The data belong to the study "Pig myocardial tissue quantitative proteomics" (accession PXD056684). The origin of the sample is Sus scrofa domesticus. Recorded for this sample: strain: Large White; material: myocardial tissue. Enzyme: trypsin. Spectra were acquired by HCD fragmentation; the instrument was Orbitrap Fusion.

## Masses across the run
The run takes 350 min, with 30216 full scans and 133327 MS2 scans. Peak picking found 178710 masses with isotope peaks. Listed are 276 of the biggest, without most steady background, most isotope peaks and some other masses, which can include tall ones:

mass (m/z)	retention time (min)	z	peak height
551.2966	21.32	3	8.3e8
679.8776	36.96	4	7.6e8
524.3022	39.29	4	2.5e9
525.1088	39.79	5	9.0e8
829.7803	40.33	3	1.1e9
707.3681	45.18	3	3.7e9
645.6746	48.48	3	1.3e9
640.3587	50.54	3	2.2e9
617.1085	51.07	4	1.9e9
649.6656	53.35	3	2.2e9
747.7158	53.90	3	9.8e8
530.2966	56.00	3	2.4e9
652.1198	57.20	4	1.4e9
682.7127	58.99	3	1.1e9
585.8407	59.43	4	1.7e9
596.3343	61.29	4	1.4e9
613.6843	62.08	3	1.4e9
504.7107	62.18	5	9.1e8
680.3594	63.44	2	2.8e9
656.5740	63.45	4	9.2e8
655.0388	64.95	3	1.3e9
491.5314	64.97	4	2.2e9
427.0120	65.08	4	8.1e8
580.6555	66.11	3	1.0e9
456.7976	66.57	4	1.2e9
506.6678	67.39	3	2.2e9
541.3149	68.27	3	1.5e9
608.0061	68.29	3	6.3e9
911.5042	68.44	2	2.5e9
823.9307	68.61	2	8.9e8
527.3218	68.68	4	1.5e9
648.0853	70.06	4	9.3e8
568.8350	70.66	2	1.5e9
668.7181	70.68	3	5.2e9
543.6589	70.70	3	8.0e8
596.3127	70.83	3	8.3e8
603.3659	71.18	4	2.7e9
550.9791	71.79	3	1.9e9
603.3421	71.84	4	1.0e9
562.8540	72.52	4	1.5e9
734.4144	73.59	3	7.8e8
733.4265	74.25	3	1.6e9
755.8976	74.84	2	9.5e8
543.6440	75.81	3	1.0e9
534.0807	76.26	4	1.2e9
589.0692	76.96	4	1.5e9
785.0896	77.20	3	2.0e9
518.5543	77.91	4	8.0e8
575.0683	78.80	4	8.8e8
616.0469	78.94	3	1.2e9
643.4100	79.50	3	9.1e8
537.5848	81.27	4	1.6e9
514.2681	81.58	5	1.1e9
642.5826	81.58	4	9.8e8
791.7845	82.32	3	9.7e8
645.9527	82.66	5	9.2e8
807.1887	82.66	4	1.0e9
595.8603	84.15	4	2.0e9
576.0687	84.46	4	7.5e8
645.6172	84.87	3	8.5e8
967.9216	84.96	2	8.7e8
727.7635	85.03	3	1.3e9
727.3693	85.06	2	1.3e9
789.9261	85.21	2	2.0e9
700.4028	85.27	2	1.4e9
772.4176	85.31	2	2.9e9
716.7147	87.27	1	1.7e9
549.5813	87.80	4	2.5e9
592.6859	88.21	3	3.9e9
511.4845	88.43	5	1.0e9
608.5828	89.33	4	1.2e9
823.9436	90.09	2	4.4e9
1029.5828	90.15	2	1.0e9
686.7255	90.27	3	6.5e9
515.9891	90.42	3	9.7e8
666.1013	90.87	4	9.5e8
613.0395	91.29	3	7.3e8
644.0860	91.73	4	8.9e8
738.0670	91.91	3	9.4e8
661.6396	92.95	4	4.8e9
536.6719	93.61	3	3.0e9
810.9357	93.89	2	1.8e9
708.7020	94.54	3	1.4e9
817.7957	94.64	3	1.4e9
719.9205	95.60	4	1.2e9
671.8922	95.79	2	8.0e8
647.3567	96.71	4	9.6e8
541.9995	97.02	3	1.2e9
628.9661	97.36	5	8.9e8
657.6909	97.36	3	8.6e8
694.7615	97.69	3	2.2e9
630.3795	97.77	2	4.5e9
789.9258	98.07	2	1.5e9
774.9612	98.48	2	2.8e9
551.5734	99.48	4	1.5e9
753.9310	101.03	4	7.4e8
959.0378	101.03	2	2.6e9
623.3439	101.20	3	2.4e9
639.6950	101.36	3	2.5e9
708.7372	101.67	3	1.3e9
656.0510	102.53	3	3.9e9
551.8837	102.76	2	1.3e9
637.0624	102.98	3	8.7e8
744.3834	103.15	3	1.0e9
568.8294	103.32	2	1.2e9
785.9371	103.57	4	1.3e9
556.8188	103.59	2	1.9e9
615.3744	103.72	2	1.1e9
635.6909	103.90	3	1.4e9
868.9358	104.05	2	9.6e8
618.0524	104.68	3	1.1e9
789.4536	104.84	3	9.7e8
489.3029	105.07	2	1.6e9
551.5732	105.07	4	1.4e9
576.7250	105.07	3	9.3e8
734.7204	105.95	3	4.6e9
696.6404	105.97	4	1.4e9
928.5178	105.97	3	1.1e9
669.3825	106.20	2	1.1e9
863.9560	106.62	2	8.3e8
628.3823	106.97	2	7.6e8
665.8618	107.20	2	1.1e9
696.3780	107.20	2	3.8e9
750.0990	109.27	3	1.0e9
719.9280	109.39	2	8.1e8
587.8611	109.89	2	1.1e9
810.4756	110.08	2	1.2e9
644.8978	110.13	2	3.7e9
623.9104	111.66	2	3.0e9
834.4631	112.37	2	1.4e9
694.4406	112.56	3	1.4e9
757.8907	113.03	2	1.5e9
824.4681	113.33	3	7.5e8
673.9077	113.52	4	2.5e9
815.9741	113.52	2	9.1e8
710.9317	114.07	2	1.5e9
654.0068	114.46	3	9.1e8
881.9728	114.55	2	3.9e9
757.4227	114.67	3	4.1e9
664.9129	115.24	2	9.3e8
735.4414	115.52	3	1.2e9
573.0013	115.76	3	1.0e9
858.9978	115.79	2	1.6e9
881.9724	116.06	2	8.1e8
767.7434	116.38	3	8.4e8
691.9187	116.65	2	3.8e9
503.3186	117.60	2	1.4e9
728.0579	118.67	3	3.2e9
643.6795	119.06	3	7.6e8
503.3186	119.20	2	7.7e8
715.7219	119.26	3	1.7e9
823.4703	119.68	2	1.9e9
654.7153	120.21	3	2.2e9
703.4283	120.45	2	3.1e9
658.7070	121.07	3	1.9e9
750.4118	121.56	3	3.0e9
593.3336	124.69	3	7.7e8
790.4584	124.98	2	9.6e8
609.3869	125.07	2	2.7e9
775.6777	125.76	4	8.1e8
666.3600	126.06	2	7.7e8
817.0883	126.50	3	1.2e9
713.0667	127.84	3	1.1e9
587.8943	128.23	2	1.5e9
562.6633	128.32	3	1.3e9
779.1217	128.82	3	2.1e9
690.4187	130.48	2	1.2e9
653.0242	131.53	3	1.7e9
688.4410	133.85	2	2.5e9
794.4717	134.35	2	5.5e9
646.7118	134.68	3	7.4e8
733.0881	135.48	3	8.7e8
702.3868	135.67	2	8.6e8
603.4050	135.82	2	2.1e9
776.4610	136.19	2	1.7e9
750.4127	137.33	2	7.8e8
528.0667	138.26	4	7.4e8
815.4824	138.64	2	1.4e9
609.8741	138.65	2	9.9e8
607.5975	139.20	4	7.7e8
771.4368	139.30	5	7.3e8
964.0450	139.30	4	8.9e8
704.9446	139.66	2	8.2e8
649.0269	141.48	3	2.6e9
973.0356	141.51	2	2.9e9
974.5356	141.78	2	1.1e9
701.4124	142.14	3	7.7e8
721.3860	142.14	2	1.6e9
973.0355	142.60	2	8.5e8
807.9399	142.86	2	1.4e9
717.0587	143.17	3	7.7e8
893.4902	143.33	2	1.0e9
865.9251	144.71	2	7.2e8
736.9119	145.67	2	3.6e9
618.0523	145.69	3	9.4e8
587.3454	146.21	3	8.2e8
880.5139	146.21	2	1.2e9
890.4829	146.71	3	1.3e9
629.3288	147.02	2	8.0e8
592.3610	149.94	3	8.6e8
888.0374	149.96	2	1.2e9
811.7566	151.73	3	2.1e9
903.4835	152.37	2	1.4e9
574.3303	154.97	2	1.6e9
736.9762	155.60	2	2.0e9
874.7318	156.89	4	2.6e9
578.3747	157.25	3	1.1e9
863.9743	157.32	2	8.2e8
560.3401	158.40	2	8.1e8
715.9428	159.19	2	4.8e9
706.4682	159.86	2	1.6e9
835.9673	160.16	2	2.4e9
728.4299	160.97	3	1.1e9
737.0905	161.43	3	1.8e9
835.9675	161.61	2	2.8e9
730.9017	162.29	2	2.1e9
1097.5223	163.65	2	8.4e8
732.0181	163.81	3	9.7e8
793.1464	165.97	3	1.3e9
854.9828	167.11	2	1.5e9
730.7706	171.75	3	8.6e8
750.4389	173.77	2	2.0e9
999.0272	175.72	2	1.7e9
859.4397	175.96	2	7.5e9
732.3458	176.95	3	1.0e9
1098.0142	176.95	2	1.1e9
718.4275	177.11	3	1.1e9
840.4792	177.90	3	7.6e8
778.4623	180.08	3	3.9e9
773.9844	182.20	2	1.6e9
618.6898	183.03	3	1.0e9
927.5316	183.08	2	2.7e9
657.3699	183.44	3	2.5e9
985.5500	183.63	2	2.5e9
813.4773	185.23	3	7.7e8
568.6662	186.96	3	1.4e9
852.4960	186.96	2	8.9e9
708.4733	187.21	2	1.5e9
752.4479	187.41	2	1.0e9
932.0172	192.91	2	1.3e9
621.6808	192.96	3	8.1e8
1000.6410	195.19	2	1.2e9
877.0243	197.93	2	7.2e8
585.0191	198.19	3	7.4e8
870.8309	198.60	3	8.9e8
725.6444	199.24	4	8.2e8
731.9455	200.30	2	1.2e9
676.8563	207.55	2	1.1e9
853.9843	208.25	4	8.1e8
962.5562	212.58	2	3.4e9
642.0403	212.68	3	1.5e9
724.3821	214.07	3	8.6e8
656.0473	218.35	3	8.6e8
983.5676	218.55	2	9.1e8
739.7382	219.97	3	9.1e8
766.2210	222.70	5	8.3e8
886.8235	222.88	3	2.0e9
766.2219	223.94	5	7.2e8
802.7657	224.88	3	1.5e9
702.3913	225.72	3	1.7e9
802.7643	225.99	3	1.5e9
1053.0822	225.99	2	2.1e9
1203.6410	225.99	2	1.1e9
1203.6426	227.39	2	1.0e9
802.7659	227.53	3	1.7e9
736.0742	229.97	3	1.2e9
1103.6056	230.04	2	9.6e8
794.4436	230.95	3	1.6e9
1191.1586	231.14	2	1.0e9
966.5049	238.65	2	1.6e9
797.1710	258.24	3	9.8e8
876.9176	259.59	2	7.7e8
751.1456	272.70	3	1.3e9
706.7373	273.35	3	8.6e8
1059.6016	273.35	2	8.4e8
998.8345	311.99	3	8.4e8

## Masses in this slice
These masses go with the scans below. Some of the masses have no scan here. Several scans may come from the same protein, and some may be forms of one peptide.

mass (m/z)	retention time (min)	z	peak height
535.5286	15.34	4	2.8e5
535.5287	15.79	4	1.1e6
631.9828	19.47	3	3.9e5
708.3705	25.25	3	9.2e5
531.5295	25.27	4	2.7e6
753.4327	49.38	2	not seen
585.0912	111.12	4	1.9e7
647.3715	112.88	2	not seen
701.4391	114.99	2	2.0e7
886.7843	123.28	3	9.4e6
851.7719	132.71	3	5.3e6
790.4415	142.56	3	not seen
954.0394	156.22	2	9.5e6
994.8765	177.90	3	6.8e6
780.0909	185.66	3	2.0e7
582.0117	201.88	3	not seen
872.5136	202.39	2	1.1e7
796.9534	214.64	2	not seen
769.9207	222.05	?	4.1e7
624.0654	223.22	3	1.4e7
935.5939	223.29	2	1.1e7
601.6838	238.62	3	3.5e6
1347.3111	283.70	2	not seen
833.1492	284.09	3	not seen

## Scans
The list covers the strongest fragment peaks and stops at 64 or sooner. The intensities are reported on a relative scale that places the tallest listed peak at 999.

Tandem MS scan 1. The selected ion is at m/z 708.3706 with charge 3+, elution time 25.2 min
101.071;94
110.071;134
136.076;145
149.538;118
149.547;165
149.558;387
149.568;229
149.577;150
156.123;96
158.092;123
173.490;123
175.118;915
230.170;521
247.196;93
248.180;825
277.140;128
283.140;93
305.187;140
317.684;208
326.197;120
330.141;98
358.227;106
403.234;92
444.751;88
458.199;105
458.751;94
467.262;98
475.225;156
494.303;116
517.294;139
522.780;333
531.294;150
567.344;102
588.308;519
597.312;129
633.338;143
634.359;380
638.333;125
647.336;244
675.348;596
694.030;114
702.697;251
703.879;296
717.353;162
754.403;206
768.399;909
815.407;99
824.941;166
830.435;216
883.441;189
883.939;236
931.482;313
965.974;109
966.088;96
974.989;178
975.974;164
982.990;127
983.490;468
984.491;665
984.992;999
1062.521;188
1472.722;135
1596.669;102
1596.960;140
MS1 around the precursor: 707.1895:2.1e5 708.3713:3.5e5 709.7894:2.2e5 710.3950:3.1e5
Candidate: (+229.16)-QHRPGQQMTLEIQGDR
P(correct): 0.99
Competing matches: none found
From: a variant or close relative of Complement C3 (C3, P01025)
Identified fragments:
101.071,immonium Q
110.071,immonium H
158.092,y1-NH3
175.118,y1
230.170,intact tag
283.140,int(PGQ)
317.684,b3-NH3(2+)
326.197,b3(2+)
330.141,y3-NH3
358.227,b1
403.234,b5(2+)
458.199,y4-NH3
458.751,b6-NH3(2+)
467.262,b6(2+)
475.225,y4
522.780,b7-NH3(2+)
531.294,b7(2+)
588.308,y5
634.359,b3-NH3
638.333,b9-H2O(2+)
647.336,b9(2+)
702.697,parent-NH3(3+)
703.879,b10(2+)
717.353,y6
768.399,b11(2+)
824.941,b12(2+)
830.435,y7
883.441,y15(2+)
883.939,y15(2+) 13C
931.482,y8
974.989,b15(2+)
1062.521,y9
1472.722,y13

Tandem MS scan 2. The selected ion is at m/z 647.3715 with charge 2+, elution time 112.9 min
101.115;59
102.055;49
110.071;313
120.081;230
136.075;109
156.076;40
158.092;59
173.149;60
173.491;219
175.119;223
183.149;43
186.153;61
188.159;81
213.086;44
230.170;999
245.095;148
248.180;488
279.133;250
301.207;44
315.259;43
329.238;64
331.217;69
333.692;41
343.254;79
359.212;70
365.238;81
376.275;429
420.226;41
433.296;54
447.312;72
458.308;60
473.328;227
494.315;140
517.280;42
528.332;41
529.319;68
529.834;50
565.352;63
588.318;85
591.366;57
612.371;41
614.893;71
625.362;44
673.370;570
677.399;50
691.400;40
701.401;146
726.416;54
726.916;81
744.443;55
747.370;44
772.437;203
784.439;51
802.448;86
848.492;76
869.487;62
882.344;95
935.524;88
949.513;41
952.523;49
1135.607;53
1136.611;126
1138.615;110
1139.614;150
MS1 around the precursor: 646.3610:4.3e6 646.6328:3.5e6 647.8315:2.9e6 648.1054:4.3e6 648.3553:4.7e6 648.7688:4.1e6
Candidate: (+229.16)-ESAALTFLGR
P(correct): 0.99
Competing matches: none found
From: Angiotensinogen (A0A8D0SIG4)
Identified fragments:
102.055,immonium E
120.081,immonium F
158.092,y1-NH3
175.119,y1
230.170,intact tag
331.217,a1
359.212,b1
517.280,b3
588.318,b4
701.401,b5
784.439,b6-H2O
802.448,b6
848.492,y8
935.524,y9
949.513,b7

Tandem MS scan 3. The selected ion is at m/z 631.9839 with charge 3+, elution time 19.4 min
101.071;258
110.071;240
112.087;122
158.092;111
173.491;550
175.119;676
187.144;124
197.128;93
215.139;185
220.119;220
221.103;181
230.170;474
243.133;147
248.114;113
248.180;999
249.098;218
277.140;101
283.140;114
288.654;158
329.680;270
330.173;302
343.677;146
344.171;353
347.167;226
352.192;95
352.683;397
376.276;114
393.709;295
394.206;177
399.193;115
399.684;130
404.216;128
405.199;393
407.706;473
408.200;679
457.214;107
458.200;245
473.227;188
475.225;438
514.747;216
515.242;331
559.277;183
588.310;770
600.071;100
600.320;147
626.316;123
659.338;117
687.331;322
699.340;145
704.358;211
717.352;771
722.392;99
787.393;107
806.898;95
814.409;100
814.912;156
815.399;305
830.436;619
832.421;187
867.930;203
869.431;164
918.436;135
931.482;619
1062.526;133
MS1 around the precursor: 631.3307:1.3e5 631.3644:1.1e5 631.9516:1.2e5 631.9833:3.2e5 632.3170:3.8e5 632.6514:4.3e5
Relative to scan 1, this peptide measures about 229.16 Da lighter. The peaks in common include scan 1's y1, y4, y5, y6, y7, y8 and y9. Shifted by that mass, divided by the ion's charge: scan 1's b5(2+) to 288.654, b6(2+) to 352.683.
Candidate: QHRPGQQMTLEIQGDR
P(correct): 0.99
Competing matches: none found
From: a variant or close relative of Complement C3 (C3, P01025)
Identified fragments:
101.071,a1
110.071,immonium H
112.087,immonium R-NH3
158.092,y1-NH3
175.119,y1
187.144,int(TL-CO)
197.128,int(TL-H2O)
215.139,int(TL)
243.133,int(LE)
248.114,b2-H2O
249.098,b2-NH3
283.140,int(PGQ)
288.654,b5(2+)
343.677,b6-H2O(2+)
344.171,b6-NH3(2+)
347.167,y3
352.683,b6(2+)
404.216,b3-H2O
405.199,b3-NH3
407.706,b7-H2O(2+)
408.200,b7-NH3(2+)
457.214,y4-H2O
458.200,y4-NH3
473.227,b8-H2O(2+)
475.225,y4
559.277,b5-NH3
588.310,y5
687.331,b6-NH3
699.340,y6-H2O
704.358,b6
717.352,y6
814.409,b7-H2O
814.912,y14(2+)
830.436,y7
832.421,b7
931.482,y8
1062.526,y9

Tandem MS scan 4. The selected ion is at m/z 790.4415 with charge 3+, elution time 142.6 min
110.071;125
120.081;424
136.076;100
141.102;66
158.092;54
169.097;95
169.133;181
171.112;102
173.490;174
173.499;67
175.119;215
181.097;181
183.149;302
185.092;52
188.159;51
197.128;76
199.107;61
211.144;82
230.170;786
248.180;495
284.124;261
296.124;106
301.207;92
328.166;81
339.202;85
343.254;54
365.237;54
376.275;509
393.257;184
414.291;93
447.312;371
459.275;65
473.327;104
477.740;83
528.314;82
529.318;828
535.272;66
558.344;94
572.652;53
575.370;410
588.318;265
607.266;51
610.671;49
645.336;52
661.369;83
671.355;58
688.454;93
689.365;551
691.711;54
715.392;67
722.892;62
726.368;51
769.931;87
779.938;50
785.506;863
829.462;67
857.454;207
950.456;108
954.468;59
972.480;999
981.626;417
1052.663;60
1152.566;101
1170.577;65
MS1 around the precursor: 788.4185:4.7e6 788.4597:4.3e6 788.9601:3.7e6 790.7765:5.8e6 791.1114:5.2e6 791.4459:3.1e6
Candidate: (+229.16)-TGAETPADPTFAPVPIQAK(+229.16)
P(correct): 0.99
Competing matches: none found
From: Angiotensinogen (A0A8D0SIG4)
Identified fragments:
120.081,immonium F
141.102,int(PA-CO)
169.097,int(PA)
169.133,int(PV-CO)
171.112,int(TP-CO)
181.097,int(TP-H2O)
183.149,int(PI-CO)
197.128,int(PV)
199.107,int(TP)
211.144,int(PI)
230.170,intact tag
284.124,int(PAD)
339.202,int(PIQ)
376.275,y1
393.257,y5(2+)
447.312,y2
459.275,b3
558.344,y3-NH3
575.370,y3
588.318,b4
661.369,a5
671.355,b5-H2O
688.454,y4
689.365,b5
785.506,y5
829.462,a7
857.454,b7
954.468,b8-H2O
972.480,b8
981.626,y7
1052.663,y8
1152.566,b10-H2O
1170.577,b10

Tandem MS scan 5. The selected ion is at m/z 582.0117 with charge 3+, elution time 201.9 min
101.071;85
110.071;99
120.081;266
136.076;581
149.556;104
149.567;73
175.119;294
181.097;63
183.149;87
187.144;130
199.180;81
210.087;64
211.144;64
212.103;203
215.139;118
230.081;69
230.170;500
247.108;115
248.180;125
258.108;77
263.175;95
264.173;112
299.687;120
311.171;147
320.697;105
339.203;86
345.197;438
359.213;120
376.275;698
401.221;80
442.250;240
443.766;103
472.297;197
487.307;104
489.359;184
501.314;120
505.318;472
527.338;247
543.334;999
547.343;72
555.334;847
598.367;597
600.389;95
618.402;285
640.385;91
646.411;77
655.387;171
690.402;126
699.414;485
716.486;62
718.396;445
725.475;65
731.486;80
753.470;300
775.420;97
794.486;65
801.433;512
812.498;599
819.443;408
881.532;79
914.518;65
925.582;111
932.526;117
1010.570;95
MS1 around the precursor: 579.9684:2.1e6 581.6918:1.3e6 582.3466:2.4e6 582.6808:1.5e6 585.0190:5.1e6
Candidate: (+229.16)-DPIYTIITPNVLR
P(correct): 0.99
Competing matches: none found
From: Complement C3 (C3, P01025)
Identified fragments:
136.076,immonium Y
175.119,y1
183.149,int(PI-CO)
187.144,int(TI-CO)
211.144,int(PI)
212.103,int(PN)
215.139,int(TI)
230.170,intact tag
299.687,y5(2+)
311.171,int(PNV)
345.197,b1
442.250,b2
501.314,y4
527.338,a3
555.334,b3
598.367,y5
690.402,a4
699.414,y6
718.396,b4
794.486,y7-H2O
801.433,b5-H2O
812.498,y7
819.443,b5
914.518,b6-H2O
925.582,y8
932.526,b6

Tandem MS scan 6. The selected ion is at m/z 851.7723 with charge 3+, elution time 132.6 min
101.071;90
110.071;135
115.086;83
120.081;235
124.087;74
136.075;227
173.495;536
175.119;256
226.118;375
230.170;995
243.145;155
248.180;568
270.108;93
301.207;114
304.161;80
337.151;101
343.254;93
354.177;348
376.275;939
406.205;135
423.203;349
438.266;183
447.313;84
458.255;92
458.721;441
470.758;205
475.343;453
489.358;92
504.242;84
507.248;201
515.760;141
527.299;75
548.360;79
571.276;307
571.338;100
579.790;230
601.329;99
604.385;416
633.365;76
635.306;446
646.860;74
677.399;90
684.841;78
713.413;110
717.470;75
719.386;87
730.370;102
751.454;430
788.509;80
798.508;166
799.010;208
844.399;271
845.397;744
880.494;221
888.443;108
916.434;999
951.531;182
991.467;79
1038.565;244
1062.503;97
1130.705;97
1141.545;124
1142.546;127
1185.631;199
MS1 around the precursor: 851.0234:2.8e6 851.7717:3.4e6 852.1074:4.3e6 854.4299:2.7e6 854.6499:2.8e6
Candidate: (+229.16)-AHYEDAPQQVFSAEFEVK(+229.16)
P(correct): 0.99
Competing matches: none found
From: Complement C3 (C3, P01025)
Identified fragments:
101.071,immonium Q
110.071,immonium H
120.081,immonium F
136.075,immonium Y
226.118,int(PQ)
230.170,intact tag
301.207,b1
354.177,int(PQQ)
376.275,y1
423.203,b5(2+)
438.266,b2
458.721,b6(2+)
475.343,y2
507.248,b7(2+)
571.276,b8(2+)
601.329,b3
604.385,y3
635.306,b9(2+)
684.841,b10(2+)
730.370,b4
751.454,y4
845.397,b5
880.494,y5
888.443,a6
916.434,b6
951.531,y6
1038.565,y7
1141.545,b8
1142.546,b8 13C
1185.631,y8

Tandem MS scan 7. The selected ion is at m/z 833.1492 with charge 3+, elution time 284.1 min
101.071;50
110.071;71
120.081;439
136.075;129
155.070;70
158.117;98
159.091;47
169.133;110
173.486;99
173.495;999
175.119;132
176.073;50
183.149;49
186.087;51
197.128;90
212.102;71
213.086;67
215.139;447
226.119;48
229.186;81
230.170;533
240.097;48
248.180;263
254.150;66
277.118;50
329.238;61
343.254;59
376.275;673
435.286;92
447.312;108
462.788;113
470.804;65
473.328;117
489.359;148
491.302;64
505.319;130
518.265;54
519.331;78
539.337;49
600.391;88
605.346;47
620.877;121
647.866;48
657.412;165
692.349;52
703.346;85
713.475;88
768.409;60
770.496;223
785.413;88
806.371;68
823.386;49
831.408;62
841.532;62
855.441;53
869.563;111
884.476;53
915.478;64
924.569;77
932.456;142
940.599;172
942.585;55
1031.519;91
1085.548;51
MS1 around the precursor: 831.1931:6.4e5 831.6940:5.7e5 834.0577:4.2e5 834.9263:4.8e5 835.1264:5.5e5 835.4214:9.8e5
Candidate: (+229.16)-VLSALQTIQGLLVTQGGAGSQAR
P(correct): 0.90
Competing matches: none found
From: Angiotensinogen (A0A8D0SIG4)
Identified fragments:
101.071,immonium Q
175.119,y1
230.170,intact tag
329.238,b1
518.265,y5
600.391,b4
703.346,y8
713.475,b5
831.408,y9
841.532,b6
884.476,y18-NH3(2+)
924.569,b7-H2O
932.456,y10
942.585,b7
1031.519,y11

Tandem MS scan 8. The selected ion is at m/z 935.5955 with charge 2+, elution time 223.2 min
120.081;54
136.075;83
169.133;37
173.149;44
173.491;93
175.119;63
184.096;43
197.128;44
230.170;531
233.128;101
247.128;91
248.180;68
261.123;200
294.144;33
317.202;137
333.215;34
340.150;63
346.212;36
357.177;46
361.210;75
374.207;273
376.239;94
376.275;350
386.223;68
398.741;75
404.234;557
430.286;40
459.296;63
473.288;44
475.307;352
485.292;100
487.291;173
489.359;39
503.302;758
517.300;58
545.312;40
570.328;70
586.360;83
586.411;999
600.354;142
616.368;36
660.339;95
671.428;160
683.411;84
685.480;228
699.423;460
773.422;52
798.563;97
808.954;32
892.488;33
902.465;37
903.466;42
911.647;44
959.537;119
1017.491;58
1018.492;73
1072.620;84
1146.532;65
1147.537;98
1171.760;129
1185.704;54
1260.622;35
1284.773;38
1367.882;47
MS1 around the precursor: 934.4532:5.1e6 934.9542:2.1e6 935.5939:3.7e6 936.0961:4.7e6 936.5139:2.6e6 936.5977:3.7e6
Candidate: (+229.16)-SSVPVPYIIVPLK(+229.16)
P(correct): 0.99
Competing matches: none found
From: Complement C3 (C3, P01025)
Identified fragments:
136.075,immonium Y
169.133,int(VP-CO)
197.128,int(VP)
230.170,intact tag
233.128,int(PY-CO)
261.123,int(PY)
317.202,b1
374.207,int(PYI)
376.239,a2
376.275,y1
386.223,b2-H2O
404.234,b2
475.307,a3
485.292,b3-H2O
487.291,int(PYII)
489.359,y2
503.302,b3
570.328,int(PVPYI)
586.360,int(PYIIV)
586.411,y3
600.354,b4
671.428,a5
683.411,int(PVPYII)
685.480,y4
699.423,b5
798.563,y5
911.647,y6
959.537,b7
1072.620,b8
1171.760,y8
1185.704,b9
1284.773,b10
1367.882,y10

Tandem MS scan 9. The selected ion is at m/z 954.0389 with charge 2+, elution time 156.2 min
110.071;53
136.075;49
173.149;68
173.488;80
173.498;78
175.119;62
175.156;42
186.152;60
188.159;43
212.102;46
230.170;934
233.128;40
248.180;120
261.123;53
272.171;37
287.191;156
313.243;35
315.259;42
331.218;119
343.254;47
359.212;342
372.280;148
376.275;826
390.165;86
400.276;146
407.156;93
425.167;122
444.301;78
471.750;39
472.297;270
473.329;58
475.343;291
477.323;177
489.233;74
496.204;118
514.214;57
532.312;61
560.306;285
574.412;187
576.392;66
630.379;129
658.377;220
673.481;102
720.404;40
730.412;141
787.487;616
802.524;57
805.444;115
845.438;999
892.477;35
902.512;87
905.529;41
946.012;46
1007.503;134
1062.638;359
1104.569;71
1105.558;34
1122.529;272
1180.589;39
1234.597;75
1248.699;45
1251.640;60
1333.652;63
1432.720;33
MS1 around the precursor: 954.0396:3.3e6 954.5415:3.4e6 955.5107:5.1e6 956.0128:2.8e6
Candidate: (+229.16)-GIC(+57.02)VADPYEVVVK(+229.16)
P(correct): 0.99
Competing matches: none found
From: Complement C3 (C3, P01025)
Identified fragments:
136.075,immonium Y
230.170,intact tag
233.128,int(PY-CO)
261.123,int(PY)
287.191,b1
372.280,a2
376.275,y1
390.165,int(PYE)
400.276,b2
475.343,y2
489.233,int(PYEV)
532.312,a3
560.306,b3
574.412,y3
673.481,y4
730.412,b5
802.524,y5
845.438,b6
1062.638,y7
1105.558,b8
1234.597,b9
1248.699,y9
Probably co-isolated: (+229.16)-ELWFSDDPNVTK(+229.16) (2+), giving b2 472.297, y2 477.323, y3 576.392, b3 658.377, y5 787.487, b4 805.444, b5 892.477, y6 902.512, b6 1007.503, y8 1104.569, b7 1122.529, y9 1251.640

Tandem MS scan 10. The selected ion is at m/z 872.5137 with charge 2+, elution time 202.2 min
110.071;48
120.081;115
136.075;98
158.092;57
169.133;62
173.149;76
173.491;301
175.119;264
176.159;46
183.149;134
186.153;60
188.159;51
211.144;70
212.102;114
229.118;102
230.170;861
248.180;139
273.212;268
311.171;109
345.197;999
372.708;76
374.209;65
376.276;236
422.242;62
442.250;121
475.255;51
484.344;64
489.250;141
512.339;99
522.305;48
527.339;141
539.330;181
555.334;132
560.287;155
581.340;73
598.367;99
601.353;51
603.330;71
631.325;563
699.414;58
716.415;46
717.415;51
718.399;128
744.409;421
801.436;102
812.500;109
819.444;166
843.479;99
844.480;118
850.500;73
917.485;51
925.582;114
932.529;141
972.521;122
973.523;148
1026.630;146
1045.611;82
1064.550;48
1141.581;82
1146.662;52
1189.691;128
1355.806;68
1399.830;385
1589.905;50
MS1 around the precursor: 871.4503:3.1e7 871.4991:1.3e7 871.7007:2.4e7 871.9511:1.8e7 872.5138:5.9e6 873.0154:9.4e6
The same neutral mass as scan 5, at another charge and at about the same time. The peaks in common include scan 5's b4, b5, b6, y1, y5, y6, y7 and y8.
Candidate: (+229.16)-DPIYTIITPNVLR
P(correct): 0.99
Competing matches: none found
From: Complement C3 (C3, P01025)
Identified fragments:
136.075,immonium Y
158.092,y1-NH3
175.119,y1
230.170,intact tag
311.171,int(PNV)
345.197,b1
374.209,int(PIY)
442.250,b2
475.255,int(PIYT)
527.339,a3
555.334,b3
581.340,y5-NH3
598.367,y5
699.414,y6
718.399,b4
801.436,b5-H2O
812.500,y7
819.444,b5
925.582,y8
932.529,b6
1026.630,y9
1045.611,b7
1146.662,b8
1189.691,y10
1399.830,y12

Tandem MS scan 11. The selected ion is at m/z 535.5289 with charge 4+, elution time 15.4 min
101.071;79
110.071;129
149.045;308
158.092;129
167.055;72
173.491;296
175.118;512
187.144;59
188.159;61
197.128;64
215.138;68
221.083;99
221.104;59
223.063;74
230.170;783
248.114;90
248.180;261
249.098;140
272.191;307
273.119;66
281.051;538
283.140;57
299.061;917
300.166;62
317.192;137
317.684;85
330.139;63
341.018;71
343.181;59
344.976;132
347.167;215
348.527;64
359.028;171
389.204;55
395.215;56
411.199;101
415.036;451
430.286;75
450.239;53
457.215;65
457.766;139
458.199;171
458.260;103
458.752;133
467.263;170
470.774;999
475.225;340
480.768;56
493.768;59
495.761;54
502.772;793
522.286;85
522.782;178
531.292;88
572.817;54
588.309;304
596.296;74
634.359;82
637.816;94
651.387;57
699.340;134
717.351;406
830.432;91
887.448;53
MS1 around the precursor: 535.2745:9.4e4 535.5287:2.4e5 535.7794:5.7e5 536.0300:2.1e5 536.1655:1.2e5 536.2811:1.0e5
Against scan 1, this peptide measures about 16.00 Da heavier. Shared peaks include that scan's b6(2+), b7(2+), y1, y4, y5, y6 and y7.
Candidate: (+229.16)-QHRPGQQM(+15.99)TLEIQGDR
P(correct): 0.99
Competing matches: none found
From: a variant or close relative of Complement C3 (C3, P01025)
Identified fragments:
101.071,immonium Q
110.071,immonium H
158.092,y1-NH3
175.118,y1
230.170,intact tag
273.119,y2-NH3
283.140,int(PGQ)
317.192,b3-H2O(2+)
317.684,b3-NH3(2+)
330.139,y3-NH3
347.167,y3
411.199,int(PGQQ)
457.215,y4-H2O
458.199,y4-NH3
458.260,b6-H2O(2+)
458.752,b6-NH3(2+)
467.263,b6(2+)
475.225,y4
522.286,b7-H2O(2+)
522.782,b7-NH3(2+)
531.292,b7(2+)
588.309,y5
596.296,b8-NH3(2+)
634.359,b3-NH3
651.387,b3
699.340,y6-H2O
717.351,y6
830.432,y7

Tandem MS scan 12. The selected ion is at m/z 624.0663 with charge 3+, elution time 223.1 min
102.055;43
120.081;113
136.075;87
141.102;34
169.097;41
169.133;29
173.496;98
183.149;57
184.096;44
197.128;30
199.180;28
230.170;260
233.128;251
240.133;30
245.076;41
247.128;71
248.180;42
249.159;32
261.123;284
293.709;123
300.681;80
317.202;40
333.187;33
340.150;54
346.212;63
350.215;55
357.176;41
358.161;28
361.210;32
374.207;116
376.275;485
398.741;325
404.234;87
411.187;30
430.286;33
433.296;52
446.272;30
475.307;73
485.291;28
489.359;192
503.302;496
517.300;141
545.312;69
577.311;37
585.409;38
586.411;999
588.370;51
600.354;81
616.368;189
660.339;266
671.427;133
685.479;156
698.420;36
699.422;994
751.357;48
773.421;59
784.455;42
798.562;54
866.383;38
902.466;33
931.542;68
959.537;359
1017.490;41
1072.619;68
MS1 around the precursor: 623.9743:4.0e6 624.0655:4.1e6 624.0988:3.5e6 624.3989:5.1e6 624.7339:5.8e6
The same neutral mass as scan 8, at another charge and at about the same time. The peaks in common include scan 8's b5, b7, b8, y1, y2, y3, y4 and y5.
Candidate: (+229.16)-SSVPVPYIIVPLK(+229.16)
P(correct): 0.99
Competing matches: none found
From: Complement C3 (C3, P01025)
Identified fragments:
136.075,immonium Y
169.133,int(VP-CO)
197.128,int(VP)
230.170,intact tag
233.128,int(PY-CO)
261.123,int(PY)
293.709,y3(2+)
317.202,b1
374.207,int(PYI)
376.275,y1
404.234,b2
475.307,a3
485.291,b3-H2O
489.359,y2
503.302,b3
586.411,y3
600.354,b4
671.427,a5
685.479,y4
699.422,b5
798.562,y5
931.542,a7
959.537,b7
1072.619,b8

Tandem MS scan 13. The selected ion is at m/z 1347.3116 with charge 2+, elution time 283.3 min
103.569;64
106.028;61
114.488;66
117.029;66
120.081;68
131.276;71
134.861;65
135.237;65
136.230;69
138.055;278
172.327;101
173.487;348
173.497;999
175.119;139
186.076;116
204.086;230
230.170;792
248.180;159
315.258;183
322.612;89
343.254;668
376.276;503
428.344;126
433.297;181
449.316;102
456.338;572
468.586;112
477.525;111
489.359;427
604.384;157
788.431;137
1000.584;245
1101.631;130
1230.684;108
Candidate: (+229.16)-LLPVGQTIVVTIETPEGIDIK(+229.16)
P(correct): 0.90
Competing matches: none found
From: Complement C3 (C3, P01025)
Identified fragments:
230.170,intact tag
315.258,a1
343.254,b1
376.276,y1
428.344,a2
456.338,b2
489.359,y2
604.384,y3
1000.584,y7
1101.631,y8
1230.684,y9

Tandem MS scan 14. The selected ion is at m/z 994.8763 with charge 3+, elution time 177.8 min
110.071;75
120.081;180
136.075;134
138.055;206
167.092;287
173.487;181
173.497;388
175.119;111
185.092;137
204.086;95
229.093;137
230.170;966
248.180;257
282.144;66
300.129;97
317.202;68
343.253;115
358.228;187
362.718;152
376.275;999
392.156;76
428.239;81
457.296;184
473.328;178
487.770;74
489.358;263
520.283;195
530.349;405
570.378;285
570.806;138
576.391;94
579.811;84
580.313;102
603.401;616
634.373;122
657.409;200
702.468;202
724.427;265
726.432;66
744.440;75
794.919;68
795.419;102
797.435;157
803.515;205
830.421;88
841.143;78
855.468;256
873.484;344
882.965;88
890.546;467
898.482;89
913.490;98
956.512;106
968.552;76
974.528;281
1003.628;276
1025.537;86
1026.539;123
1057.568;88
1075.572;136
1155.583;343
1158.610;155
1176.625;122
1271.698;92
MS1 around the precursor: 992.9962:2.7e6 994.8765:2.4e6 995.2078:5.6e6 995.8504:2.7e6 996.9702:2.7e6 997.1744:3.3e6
Candidate: (+229.16)-QVLSSETTTLNNANNYLSTVNIK(+229.16)
P(correct): 0.99
Competing matches: none found
From: Complement C3 (C3, P01025)
Identified fragments:
136.075,immonium Y
229.093,int(NN)
230.170,intact tag
300.129,int(NNA)
358.228,b1
376.275,y1
392.156,int(NNY)
457.296,b2
489.358,y2
570.378,b3
603.401,y3
657.409,b4
702.468,y4
726.432,b5-H2O
744.440,b5
803.515,y5
855.468,b6-H2O
873.484,b6
890.546,y6
956.512,b7-H2O
974.528,b7
1003.628,y7
1057.568,b8-H2O
1075.572,b8
1158.610,b9-H2O
1176.625,b9
1271.698,b10-H2O

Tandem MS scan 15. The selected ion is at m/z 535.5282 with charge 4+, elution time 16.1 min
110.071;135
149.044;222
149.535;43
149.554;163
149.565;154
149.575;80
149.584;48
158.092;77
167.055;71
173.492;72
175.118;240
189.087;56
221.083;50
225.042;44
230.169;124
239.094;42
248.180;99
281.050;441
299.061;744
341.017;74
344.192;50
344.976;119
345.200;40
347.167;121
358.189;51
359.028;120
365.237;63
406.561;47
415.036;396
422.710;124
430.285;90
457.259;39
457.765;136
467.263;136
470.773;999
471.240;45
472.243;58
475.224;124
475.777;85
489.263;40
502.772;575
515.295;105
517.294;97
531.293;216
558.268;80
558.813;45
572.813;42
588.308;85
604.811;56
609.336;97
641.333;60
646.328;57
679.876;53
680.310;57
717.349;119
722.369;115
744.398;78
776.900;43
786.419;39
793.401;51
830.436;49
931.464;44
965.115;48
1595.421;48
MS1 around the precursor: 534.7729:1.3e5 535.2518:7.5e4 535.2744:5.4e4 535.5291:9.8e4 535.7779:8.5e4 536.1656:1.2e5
Same precursor as scan 11. Shared peaks include that scan's b6(2+), b7(2+), y1, y3, y4, y5, y6 and y7.
Candidate: (+229.16)-QHRPGQQM(+15.99)TLEIQGDR
P(correct): 0.99
Competing matches: none found
From: a variant or close relative of Complement C3 (C3, P01025)
Identified fragments:
110.071,immonium H
158.092,y1-NH3
175.118,y1
230.169,intact tag
347.167,y3
467.263,b6(2+)
475.224,y4
531.293,b7(2+)
588.308,y5
604.811,b8(2+)
646.328,b9-H2O(2+)
717.349,y6
830.436,y7

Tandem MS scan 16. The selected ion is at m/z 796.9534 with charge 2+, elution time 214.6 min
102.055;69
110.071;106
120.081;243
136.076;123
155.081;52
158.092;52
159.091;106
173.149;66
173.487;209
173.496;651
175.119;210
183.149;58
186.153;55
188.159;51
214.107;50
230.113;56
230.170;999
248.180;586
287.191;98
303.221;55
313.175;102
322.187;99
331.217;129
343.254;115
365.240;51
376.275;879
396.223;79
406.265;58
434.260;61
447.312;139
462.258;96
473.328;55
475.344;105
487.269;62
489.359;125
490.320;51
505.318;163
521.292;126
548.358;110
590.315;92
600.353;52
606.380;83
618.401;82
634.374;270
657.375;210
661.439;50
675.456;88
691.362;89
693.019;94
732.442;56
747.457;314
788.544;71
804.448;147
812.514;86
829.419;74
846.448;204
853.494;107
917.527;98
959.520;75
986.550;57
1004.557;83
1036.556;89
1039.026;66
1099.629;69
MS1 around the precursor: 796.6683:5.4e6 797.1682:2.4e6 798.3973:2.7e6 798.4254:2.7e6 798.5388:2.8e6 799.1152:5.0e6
Candidate: (+229.16)-GFSLLPGLQEFR
P(correct): 0.99
Competing matches: none found
From: Angiotensinogen (A0A8D0SIG4)
Identified fragments:
102.055,immonium E
120.081,immonium F
158.092,y1-NH3
175.119,y1
230.170,intact tag
287.191,b1
322.187,y2
396.223,int(PGLQ)
406.265,a2
434.260,b2
521.292,b3
606.380,a4
634.374,b4
747.457,b5
829.419,y7-NH3
846.448,y7
Probably co-isolated: (+229.16)-TMQTLLSLVK(+229.16) (2+), giving y1 376.275, b2 462.258, y2 475.344, b3 590.315, y4 675.456, b4 691.362, y5 788.544, b5 804.448, b6 917.527, b7 1004.557

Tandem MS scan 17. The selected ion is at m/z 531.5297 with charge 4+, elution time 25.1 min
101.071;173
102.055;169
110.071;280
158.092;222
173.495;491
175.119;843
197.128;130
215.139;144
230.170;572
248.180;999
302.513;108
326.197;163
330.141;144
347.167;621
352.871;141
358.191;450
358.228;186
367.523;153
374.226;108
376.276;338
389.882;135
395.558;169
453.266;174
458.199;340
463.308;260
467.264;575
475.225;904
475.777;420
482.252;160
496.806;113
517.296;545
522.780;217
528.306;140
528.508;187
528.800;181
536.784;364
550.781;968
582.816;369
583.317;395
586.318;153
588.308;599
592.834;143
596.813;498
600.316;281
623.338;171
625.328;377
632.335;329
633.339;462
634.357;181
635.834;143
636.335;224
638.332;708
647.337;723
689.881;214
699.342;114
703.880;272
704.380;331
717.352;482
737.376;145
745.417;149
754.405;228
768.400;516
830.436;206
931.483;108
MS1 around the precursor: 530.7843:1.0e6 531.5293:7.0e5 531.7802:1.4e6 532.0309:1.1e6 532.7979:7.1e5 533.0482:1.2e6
The same neutral mass as scan 1, in a different charge state and at about the same time. Shared peaks include scan 1's b10(2+), b11(2+), y1, y4, y5, y6, y7 and y8.
Candidate: (+229.16)-QHRPGQQMTLEIQGDR
P(correct): 0.99
Competing matches: none found
From: a variant or close relative of Complement C3 (C3, P01025)
Identified fragments:
101.071,immonium Q
102.055,immonium E
110.071,immonium H
158.092,y1-NH3
175.119,y1
197.128,int(TL-H2O)
215.139,int(TL)
230.170,intact tag
326.197,b3(2+)
330.141,y3-NH3
347.167,y3
358.228,b1
458.199,y4-NH3
467.264,b6(2+)
475.225,y4
522.780,b7-NH3(2+)
588.308,y5
596.813,b8(2+)
634.357,b3-NH3
638.332,b9-H2O(2+)
647.337,b9(2+)
699.342,y6-H2O
703.880,b10(2+)
704.380,b10(2+) 13C
717.352,y6
768.400,b11(2+)
830.436,y7
931.483,y8

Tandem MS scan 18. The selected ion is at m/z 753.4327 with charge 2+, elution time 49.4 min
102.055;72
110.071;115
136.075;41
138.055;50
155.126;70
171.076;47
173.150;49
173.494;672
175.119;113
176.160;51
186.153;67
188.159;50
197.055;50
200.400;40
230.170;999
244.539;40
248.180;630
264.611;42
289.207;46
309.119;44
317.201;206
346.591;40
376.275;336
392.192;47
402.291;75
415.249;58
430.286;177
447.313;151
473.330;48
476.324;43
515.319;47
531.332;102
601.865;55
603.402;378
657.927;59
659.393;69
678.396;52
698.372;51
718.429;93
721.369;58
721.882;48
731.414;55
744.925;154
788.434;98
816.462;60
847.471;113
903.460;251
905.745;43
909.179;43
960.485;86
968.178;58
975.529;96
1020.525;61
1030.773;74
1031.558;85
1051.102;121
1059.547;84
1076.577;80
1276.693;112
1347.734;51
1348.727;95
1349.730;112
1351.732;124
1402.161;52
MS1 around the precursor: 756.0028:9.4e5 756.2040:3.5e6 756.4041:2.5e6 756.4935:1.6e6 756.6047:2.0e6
Candidate: (+229.16)-SLTQEDGVAK(+229.16)
P(correct): 0.99
Competing matches: none found
From: Complement C3 (C3, P01025)
Identified fragments:
102.055,immonium E
230.170,intact tag
289.207,a1
317.201,b1
376.275,y1
402.291,a2
430.286,b2
447.313,y2
531.332,b3
603.402,y4
659.393,b4
718.429,y5
744.925,parent-NH3(2+)
788.434,b5
847.471,y6
903.460,b6
960.485,b7
975.529,y7
1031.558,a8
1059.547,b8
1076.577,y8

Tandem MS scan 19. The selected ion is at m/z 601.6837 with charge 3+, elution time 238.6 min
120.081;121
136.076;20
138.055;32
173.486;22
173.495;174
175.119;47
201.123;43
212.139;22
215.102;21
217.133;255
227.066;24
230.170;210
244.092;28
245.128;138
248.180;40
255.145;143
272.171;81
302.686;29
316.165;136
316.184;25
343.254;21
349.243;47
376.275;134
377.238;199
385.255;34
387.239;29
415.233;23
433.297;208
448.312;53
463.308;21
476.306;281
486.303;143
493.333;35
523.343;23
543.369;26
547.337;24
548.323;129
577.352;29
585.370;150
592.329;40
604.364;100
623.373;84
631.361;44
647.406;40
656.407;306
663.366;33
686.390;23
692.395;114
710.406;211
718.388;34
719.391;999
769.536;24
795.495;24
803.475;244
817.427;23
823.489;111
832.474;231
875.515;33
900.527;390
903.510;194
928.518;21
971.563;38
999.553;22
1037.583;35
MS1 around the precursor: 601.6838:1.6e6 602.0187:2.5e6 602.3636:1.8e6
Candidate: (+229.16)-FVQDLAPFAVTLPR
P(correct): 0.99
Competing matches: none found
From: Angiotensinogen (A0A8D0SIG4)
Identified fragments:
120.081,immonium F
175.119,y1
201.123,int(VT)
217.133,int(PF-CO)
230.170,intact tag
244.092,int(QD)
245.128,int(PF)
255.145,y2-NH3
272.171,y2
316.165,int(APF)
349.243,a1
377.238,b1
385.255,y3
415.233,int(PFAV)
448.312,a2
476.306,b2
486.303,y4
585.370,y5
604.364,b3
656.407,y6
719.391,b4
803.475,y7
832.474,b5
875.515,a6
900.527,y8
903.510,b6
971.563,y9

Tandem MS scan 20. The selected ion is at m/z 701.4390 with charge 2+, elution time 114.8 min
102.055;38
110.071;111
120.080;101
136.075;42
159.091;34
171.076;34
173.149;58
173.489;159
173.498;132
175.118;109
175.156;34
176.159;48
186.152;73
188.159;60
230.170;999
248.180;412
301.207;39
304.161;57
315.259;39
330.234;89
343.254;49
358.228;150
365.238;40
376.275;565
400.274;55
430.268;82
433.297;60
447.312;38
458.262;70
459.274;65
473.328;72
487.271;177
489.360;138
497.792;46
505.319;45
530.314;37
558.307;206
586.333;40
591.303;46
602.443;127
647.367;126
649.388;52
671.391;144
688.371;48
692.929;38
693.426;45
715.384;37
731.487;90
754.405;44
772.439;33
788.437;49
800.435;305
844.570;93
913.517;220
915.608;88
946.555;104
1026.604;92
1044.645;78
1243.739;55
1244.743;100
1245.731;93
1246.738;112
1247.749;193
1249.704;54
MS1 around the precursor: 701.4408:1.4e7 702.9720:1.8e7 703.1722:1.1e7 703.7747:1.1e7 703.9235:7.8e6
Candidate: (+229.16)-QEALELIK(+229.16)
P(correct): 0.80
Competing matches: (+229.16)-QEALELLK(+229.16), 0.20
From: Complement C3 (C3, P01025)
Identified fragments, assuming the first:
102.055,immonium E
230.170,intact tag
330.234,a1
358.228,b1
376.275,y1
459.274,a2
487.271,b2
489.360,y2
530.314,a3
558.307,b3
602.443,y3
671.391,b4
692.929,parent-NH3(2+)
693.426,parent-NH3(2+) 13C
731.487,y4
772.439,a5
800.435,b5
844.570,y5
913.517,b6
915.608,y6
1026.604,b7
1044.645,y7

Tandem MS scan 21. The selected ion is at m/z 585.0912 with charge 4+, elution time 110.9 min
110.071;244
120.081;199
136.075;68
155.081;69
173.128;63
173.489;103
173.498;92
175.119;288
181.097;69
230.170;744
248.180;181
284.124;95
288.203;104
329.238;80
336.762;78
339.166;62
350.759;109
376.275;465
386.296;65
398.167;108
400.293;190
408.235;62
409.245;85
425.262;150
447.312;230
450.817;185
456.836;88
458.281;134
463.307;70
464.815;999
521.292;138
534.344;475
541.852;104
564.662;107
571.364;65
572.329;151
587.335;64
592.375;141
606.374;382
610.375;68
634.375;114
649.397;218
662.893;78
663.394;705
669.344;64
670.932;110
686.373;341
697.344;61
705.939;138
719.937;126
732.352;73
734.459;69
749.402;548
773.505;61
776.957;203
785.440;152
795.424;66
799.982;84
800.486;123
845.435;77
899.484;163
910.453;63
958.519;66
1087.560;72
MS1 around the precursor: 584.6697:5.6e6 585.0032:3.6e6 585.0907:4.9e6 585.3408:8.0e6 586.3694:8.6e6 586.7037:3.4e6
Candidate: (+229.16)-VELK(+229.16)PGENLNVNFHLR
P(correct): 0.99
Competing matches: none found
From: Complement C3 (C3, P01025)
Identified fragments:
110.071,immonium H
120.081,immonium F
155.081,int(PG)
175.119,y1
230.170,intact tag
284.124,int(PGE)
288.203,y2
329.238,b1
398.167,int(PGEN)
408.235,y3-NH3
425.262,y3
458.281,b2
464.815,b4(2+)
541.852,b6(2+)
571.364,b3
572.329,y4
606.374,b7(2+)
663.394,b8(2+)
669.344,y5-NH3
686.373,y5
719.937,b9(2+)
776.957,b10(2+)
785.440,y6
899.484,y7
Probably co-isolated: (+229.16)-YQLDPTASISAK(+229.16) (3+), giving y1 376.275, y2 447.312, b2 521.292, y3 534.344, b3 634.375, y5 734.459, b4 749.402

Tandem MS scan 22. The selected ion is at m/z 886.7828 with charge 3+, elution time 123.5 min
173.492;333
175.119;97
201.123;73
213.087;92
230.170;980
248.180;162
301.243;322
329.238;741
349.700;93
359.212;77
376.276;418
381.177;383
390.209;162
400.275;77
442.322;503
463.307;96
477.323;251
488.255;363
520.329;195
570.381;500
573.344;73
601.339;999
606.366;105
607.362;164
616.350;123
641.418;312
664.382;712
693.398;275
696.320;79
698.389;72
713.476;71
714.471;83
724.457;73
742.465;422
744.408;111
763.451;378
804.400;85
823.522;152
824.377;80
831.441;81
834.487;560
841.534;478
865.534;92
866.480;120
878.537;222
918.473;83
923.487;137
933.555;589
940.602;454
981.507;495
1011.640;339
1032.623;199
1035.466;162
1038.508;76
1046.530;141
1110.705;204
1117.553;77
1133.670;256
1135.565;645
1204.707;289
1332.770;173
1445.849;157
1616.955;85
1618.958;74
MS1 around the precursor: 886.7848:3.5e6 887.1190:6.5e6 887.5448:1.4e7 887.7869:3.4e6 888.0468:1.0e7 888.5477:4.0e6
Candidate: (+229.16)-EEIPPADLSDQVPDTESETK(+229.16)
P(correct): 0.99
Competing matches: none found
From: Complement C3 (C3, P01025)
Identified fragments:
230.170,intact tag
359.212,b1
376.276,y1
381.177,int(PPAD)
477.323,y2
488.255,b2
573.344,a3
601.339,b3
606.366,y3
693.398,y4
698.389,b4
866.480,b6
923.487,y6
981.507,b7
1038.508,y7
1117.553,y8-H2O
1135.565,y8
Probably co-isolated: (+229.16)-VLQATVVAVGSGSK(+229.16) (2+), giving b2 442.322, y2 463.307, y3 520.329, b3 570.381, y4 607.362, b4 641.418, y5 664.382, b5 742.465, y6 763.451, y7 834.487, b6 841.534, y8 933.555, b7 940.602, b8 1011.640, y9 1032.623, b9 1110.705, y10 1133.670, y11 1204.707, y12 1332.770, y13 1445.849

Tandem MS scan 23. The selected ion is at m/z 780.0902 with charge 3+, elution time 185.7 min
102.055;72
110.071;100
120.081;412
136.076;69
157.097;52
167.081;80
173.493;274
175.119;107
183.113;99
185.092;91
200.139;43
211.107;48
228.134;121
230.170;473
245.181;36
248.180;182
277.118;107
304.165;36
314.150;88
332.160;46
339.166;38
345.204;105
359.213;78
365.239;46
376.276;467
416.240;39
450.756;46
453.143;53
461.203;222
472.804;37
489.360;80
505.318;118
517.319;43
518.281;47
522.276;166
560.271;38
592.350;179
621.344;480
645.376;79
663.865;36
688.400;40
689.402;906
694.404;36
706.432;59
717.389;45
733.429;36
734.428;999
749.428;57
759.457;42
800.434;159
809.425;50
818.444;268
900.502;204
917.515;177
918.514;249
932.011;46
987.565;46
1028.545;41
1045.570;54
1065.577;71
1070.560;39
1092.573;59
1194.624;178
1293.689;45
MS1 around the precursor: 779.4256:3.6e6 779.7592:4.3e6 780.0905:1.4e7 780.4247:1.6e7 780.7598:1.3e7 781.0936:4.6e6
Candidate: (+229.16)-EYVLPSFEVQVEPSEK(+229.16)
P(correct): 0.99
Competing matches: none found
From: Complement C3 (C3, P01025)
Identified fragments:
102.055,immonium E
120.081,immonium F
136.076,immonium Y
157.097,int(PS-CO)
167.081,int(PS-H2O)
185.092,int(PS)
200.139,int(VQ-CO)
228.134,int(VQ)
230.170,intact tag
277.118,int(FE)
314.150,int(PSF-H2O)
332.160,int(PSF)
345.204,y4(2+)
359.213,b1
376.276,y1
461.203,int(PSFE)
505.318,y2
522.276,b2
560.271,int(PSFEV)
592.350,y3
621.344,b3
689.402,y4
706.432,a4
734.428,b4
800.434,y5-H2O
818.444,y5
900.502,b6-H2O
917.515,y6
918.514,b6
1028.545,y7-NH3
1045.570,y7
1065.577,b7
1194.624,b8
1293.689,b9

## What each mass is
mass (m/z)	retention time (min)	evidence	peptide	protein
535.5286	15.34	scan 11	(+229.16)-QHRPGQQM(+15.99)TLEIQGDR	a variant or close relative of C3
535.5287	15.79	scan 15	(+229.16)-QHRPGQQM(+15.99)TLEIQGDR	a variant or close relative of C3
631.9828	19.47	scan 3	QHRPGQQMTLEIQGDR	a variant or close relative of C3
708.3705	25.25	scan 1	(+229.16)-QHRPGQQMTLEIQGDR	a variant or close relative of C3
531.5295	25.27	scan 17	(+229.16)-QHRPGQQMTLEIQGDR	a variant or close relative of C3
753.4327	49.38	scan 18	(+229.16)-SLTQEDGVAK(+229.16)	C3
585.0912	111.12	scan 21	(+229.16)-VELK(+229.16)PGENLNVNFHLR	C3
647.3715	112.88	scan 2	(+229.16)-ESAALTFLGR	Angiotensinogen (A0A8D0SIG4)
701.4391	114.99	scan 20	(+229.16)-QEALELIK(+229.16) (I or L uncertain)	C3
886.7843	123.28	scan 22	(+229.16)-EEIPPADLSDQVPDTESETK(+229.16)	C3
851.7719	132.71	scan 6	(+229.16)-AHYEDAPQQVFSAEFEVK(+229.16)	C3
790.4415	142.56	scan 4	(+229.16)-TGAETPADPTFAPVPIQAK(+229.16)	Angiotensinogen (A0A8D0SIG4)
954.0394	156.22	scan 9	(+229.16)-GIC(+57.02)VADPYEVVVK(+229.16)	C3
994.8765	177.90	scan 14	(+229.16)-QVLSSETTTLNNANNYLSTVNIK(+229.16)	C3
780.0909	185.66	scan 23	(+229.16)-EYVLPSFEVQVEPSEK(+229.16)	C3
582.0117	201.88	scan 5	(+229.16)-DPIYTIITPNVLR	C3
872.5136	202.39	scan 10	(+229.16)-DPIYTIITPNVLR	C3
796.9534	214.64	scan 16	(+229.16)-GFSLLPGLQEFR	Angiotensinogen (A0A8D0SIG4)
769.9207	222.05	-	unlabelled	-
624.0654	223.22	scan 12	(+229.16)-SSVPVPYIIVPLK(+229.16)	C3
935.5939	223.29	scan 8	(+229.16)-SSVPVPYIIVPLK(+229.16)	C3
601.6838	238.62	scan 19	(+229.16)-FVQDLAPFAVTLPR	Angiotensinogen (A0A8D0SIG4)
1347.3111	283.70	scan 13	(+229.16)-LLPVGQTIVVTIETPEGIDIK(+229.16)	C3
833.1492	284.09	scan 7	(+229.16)-VLSALQTIQGLLVTQGGAGSQAR	Angiotensinogen (A0A8D0SIG4)

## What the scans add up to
- Scans 1, 3, 5, 6, 8, 9, 10, 11, 12, 13, 14, 15, 17, 18, 20, 21, 22 and 23: 12 peptides of Complement C3 (C3, P01025) or of its close relatives.
- Scans 2, 4, 7, 16 and 19: 5 peptides of Angiotensinogen (A0A8D0SIG4). These scans cover residues 48-66, 170-192, 213-226, 280-291 and 458-467 of its 500 residues.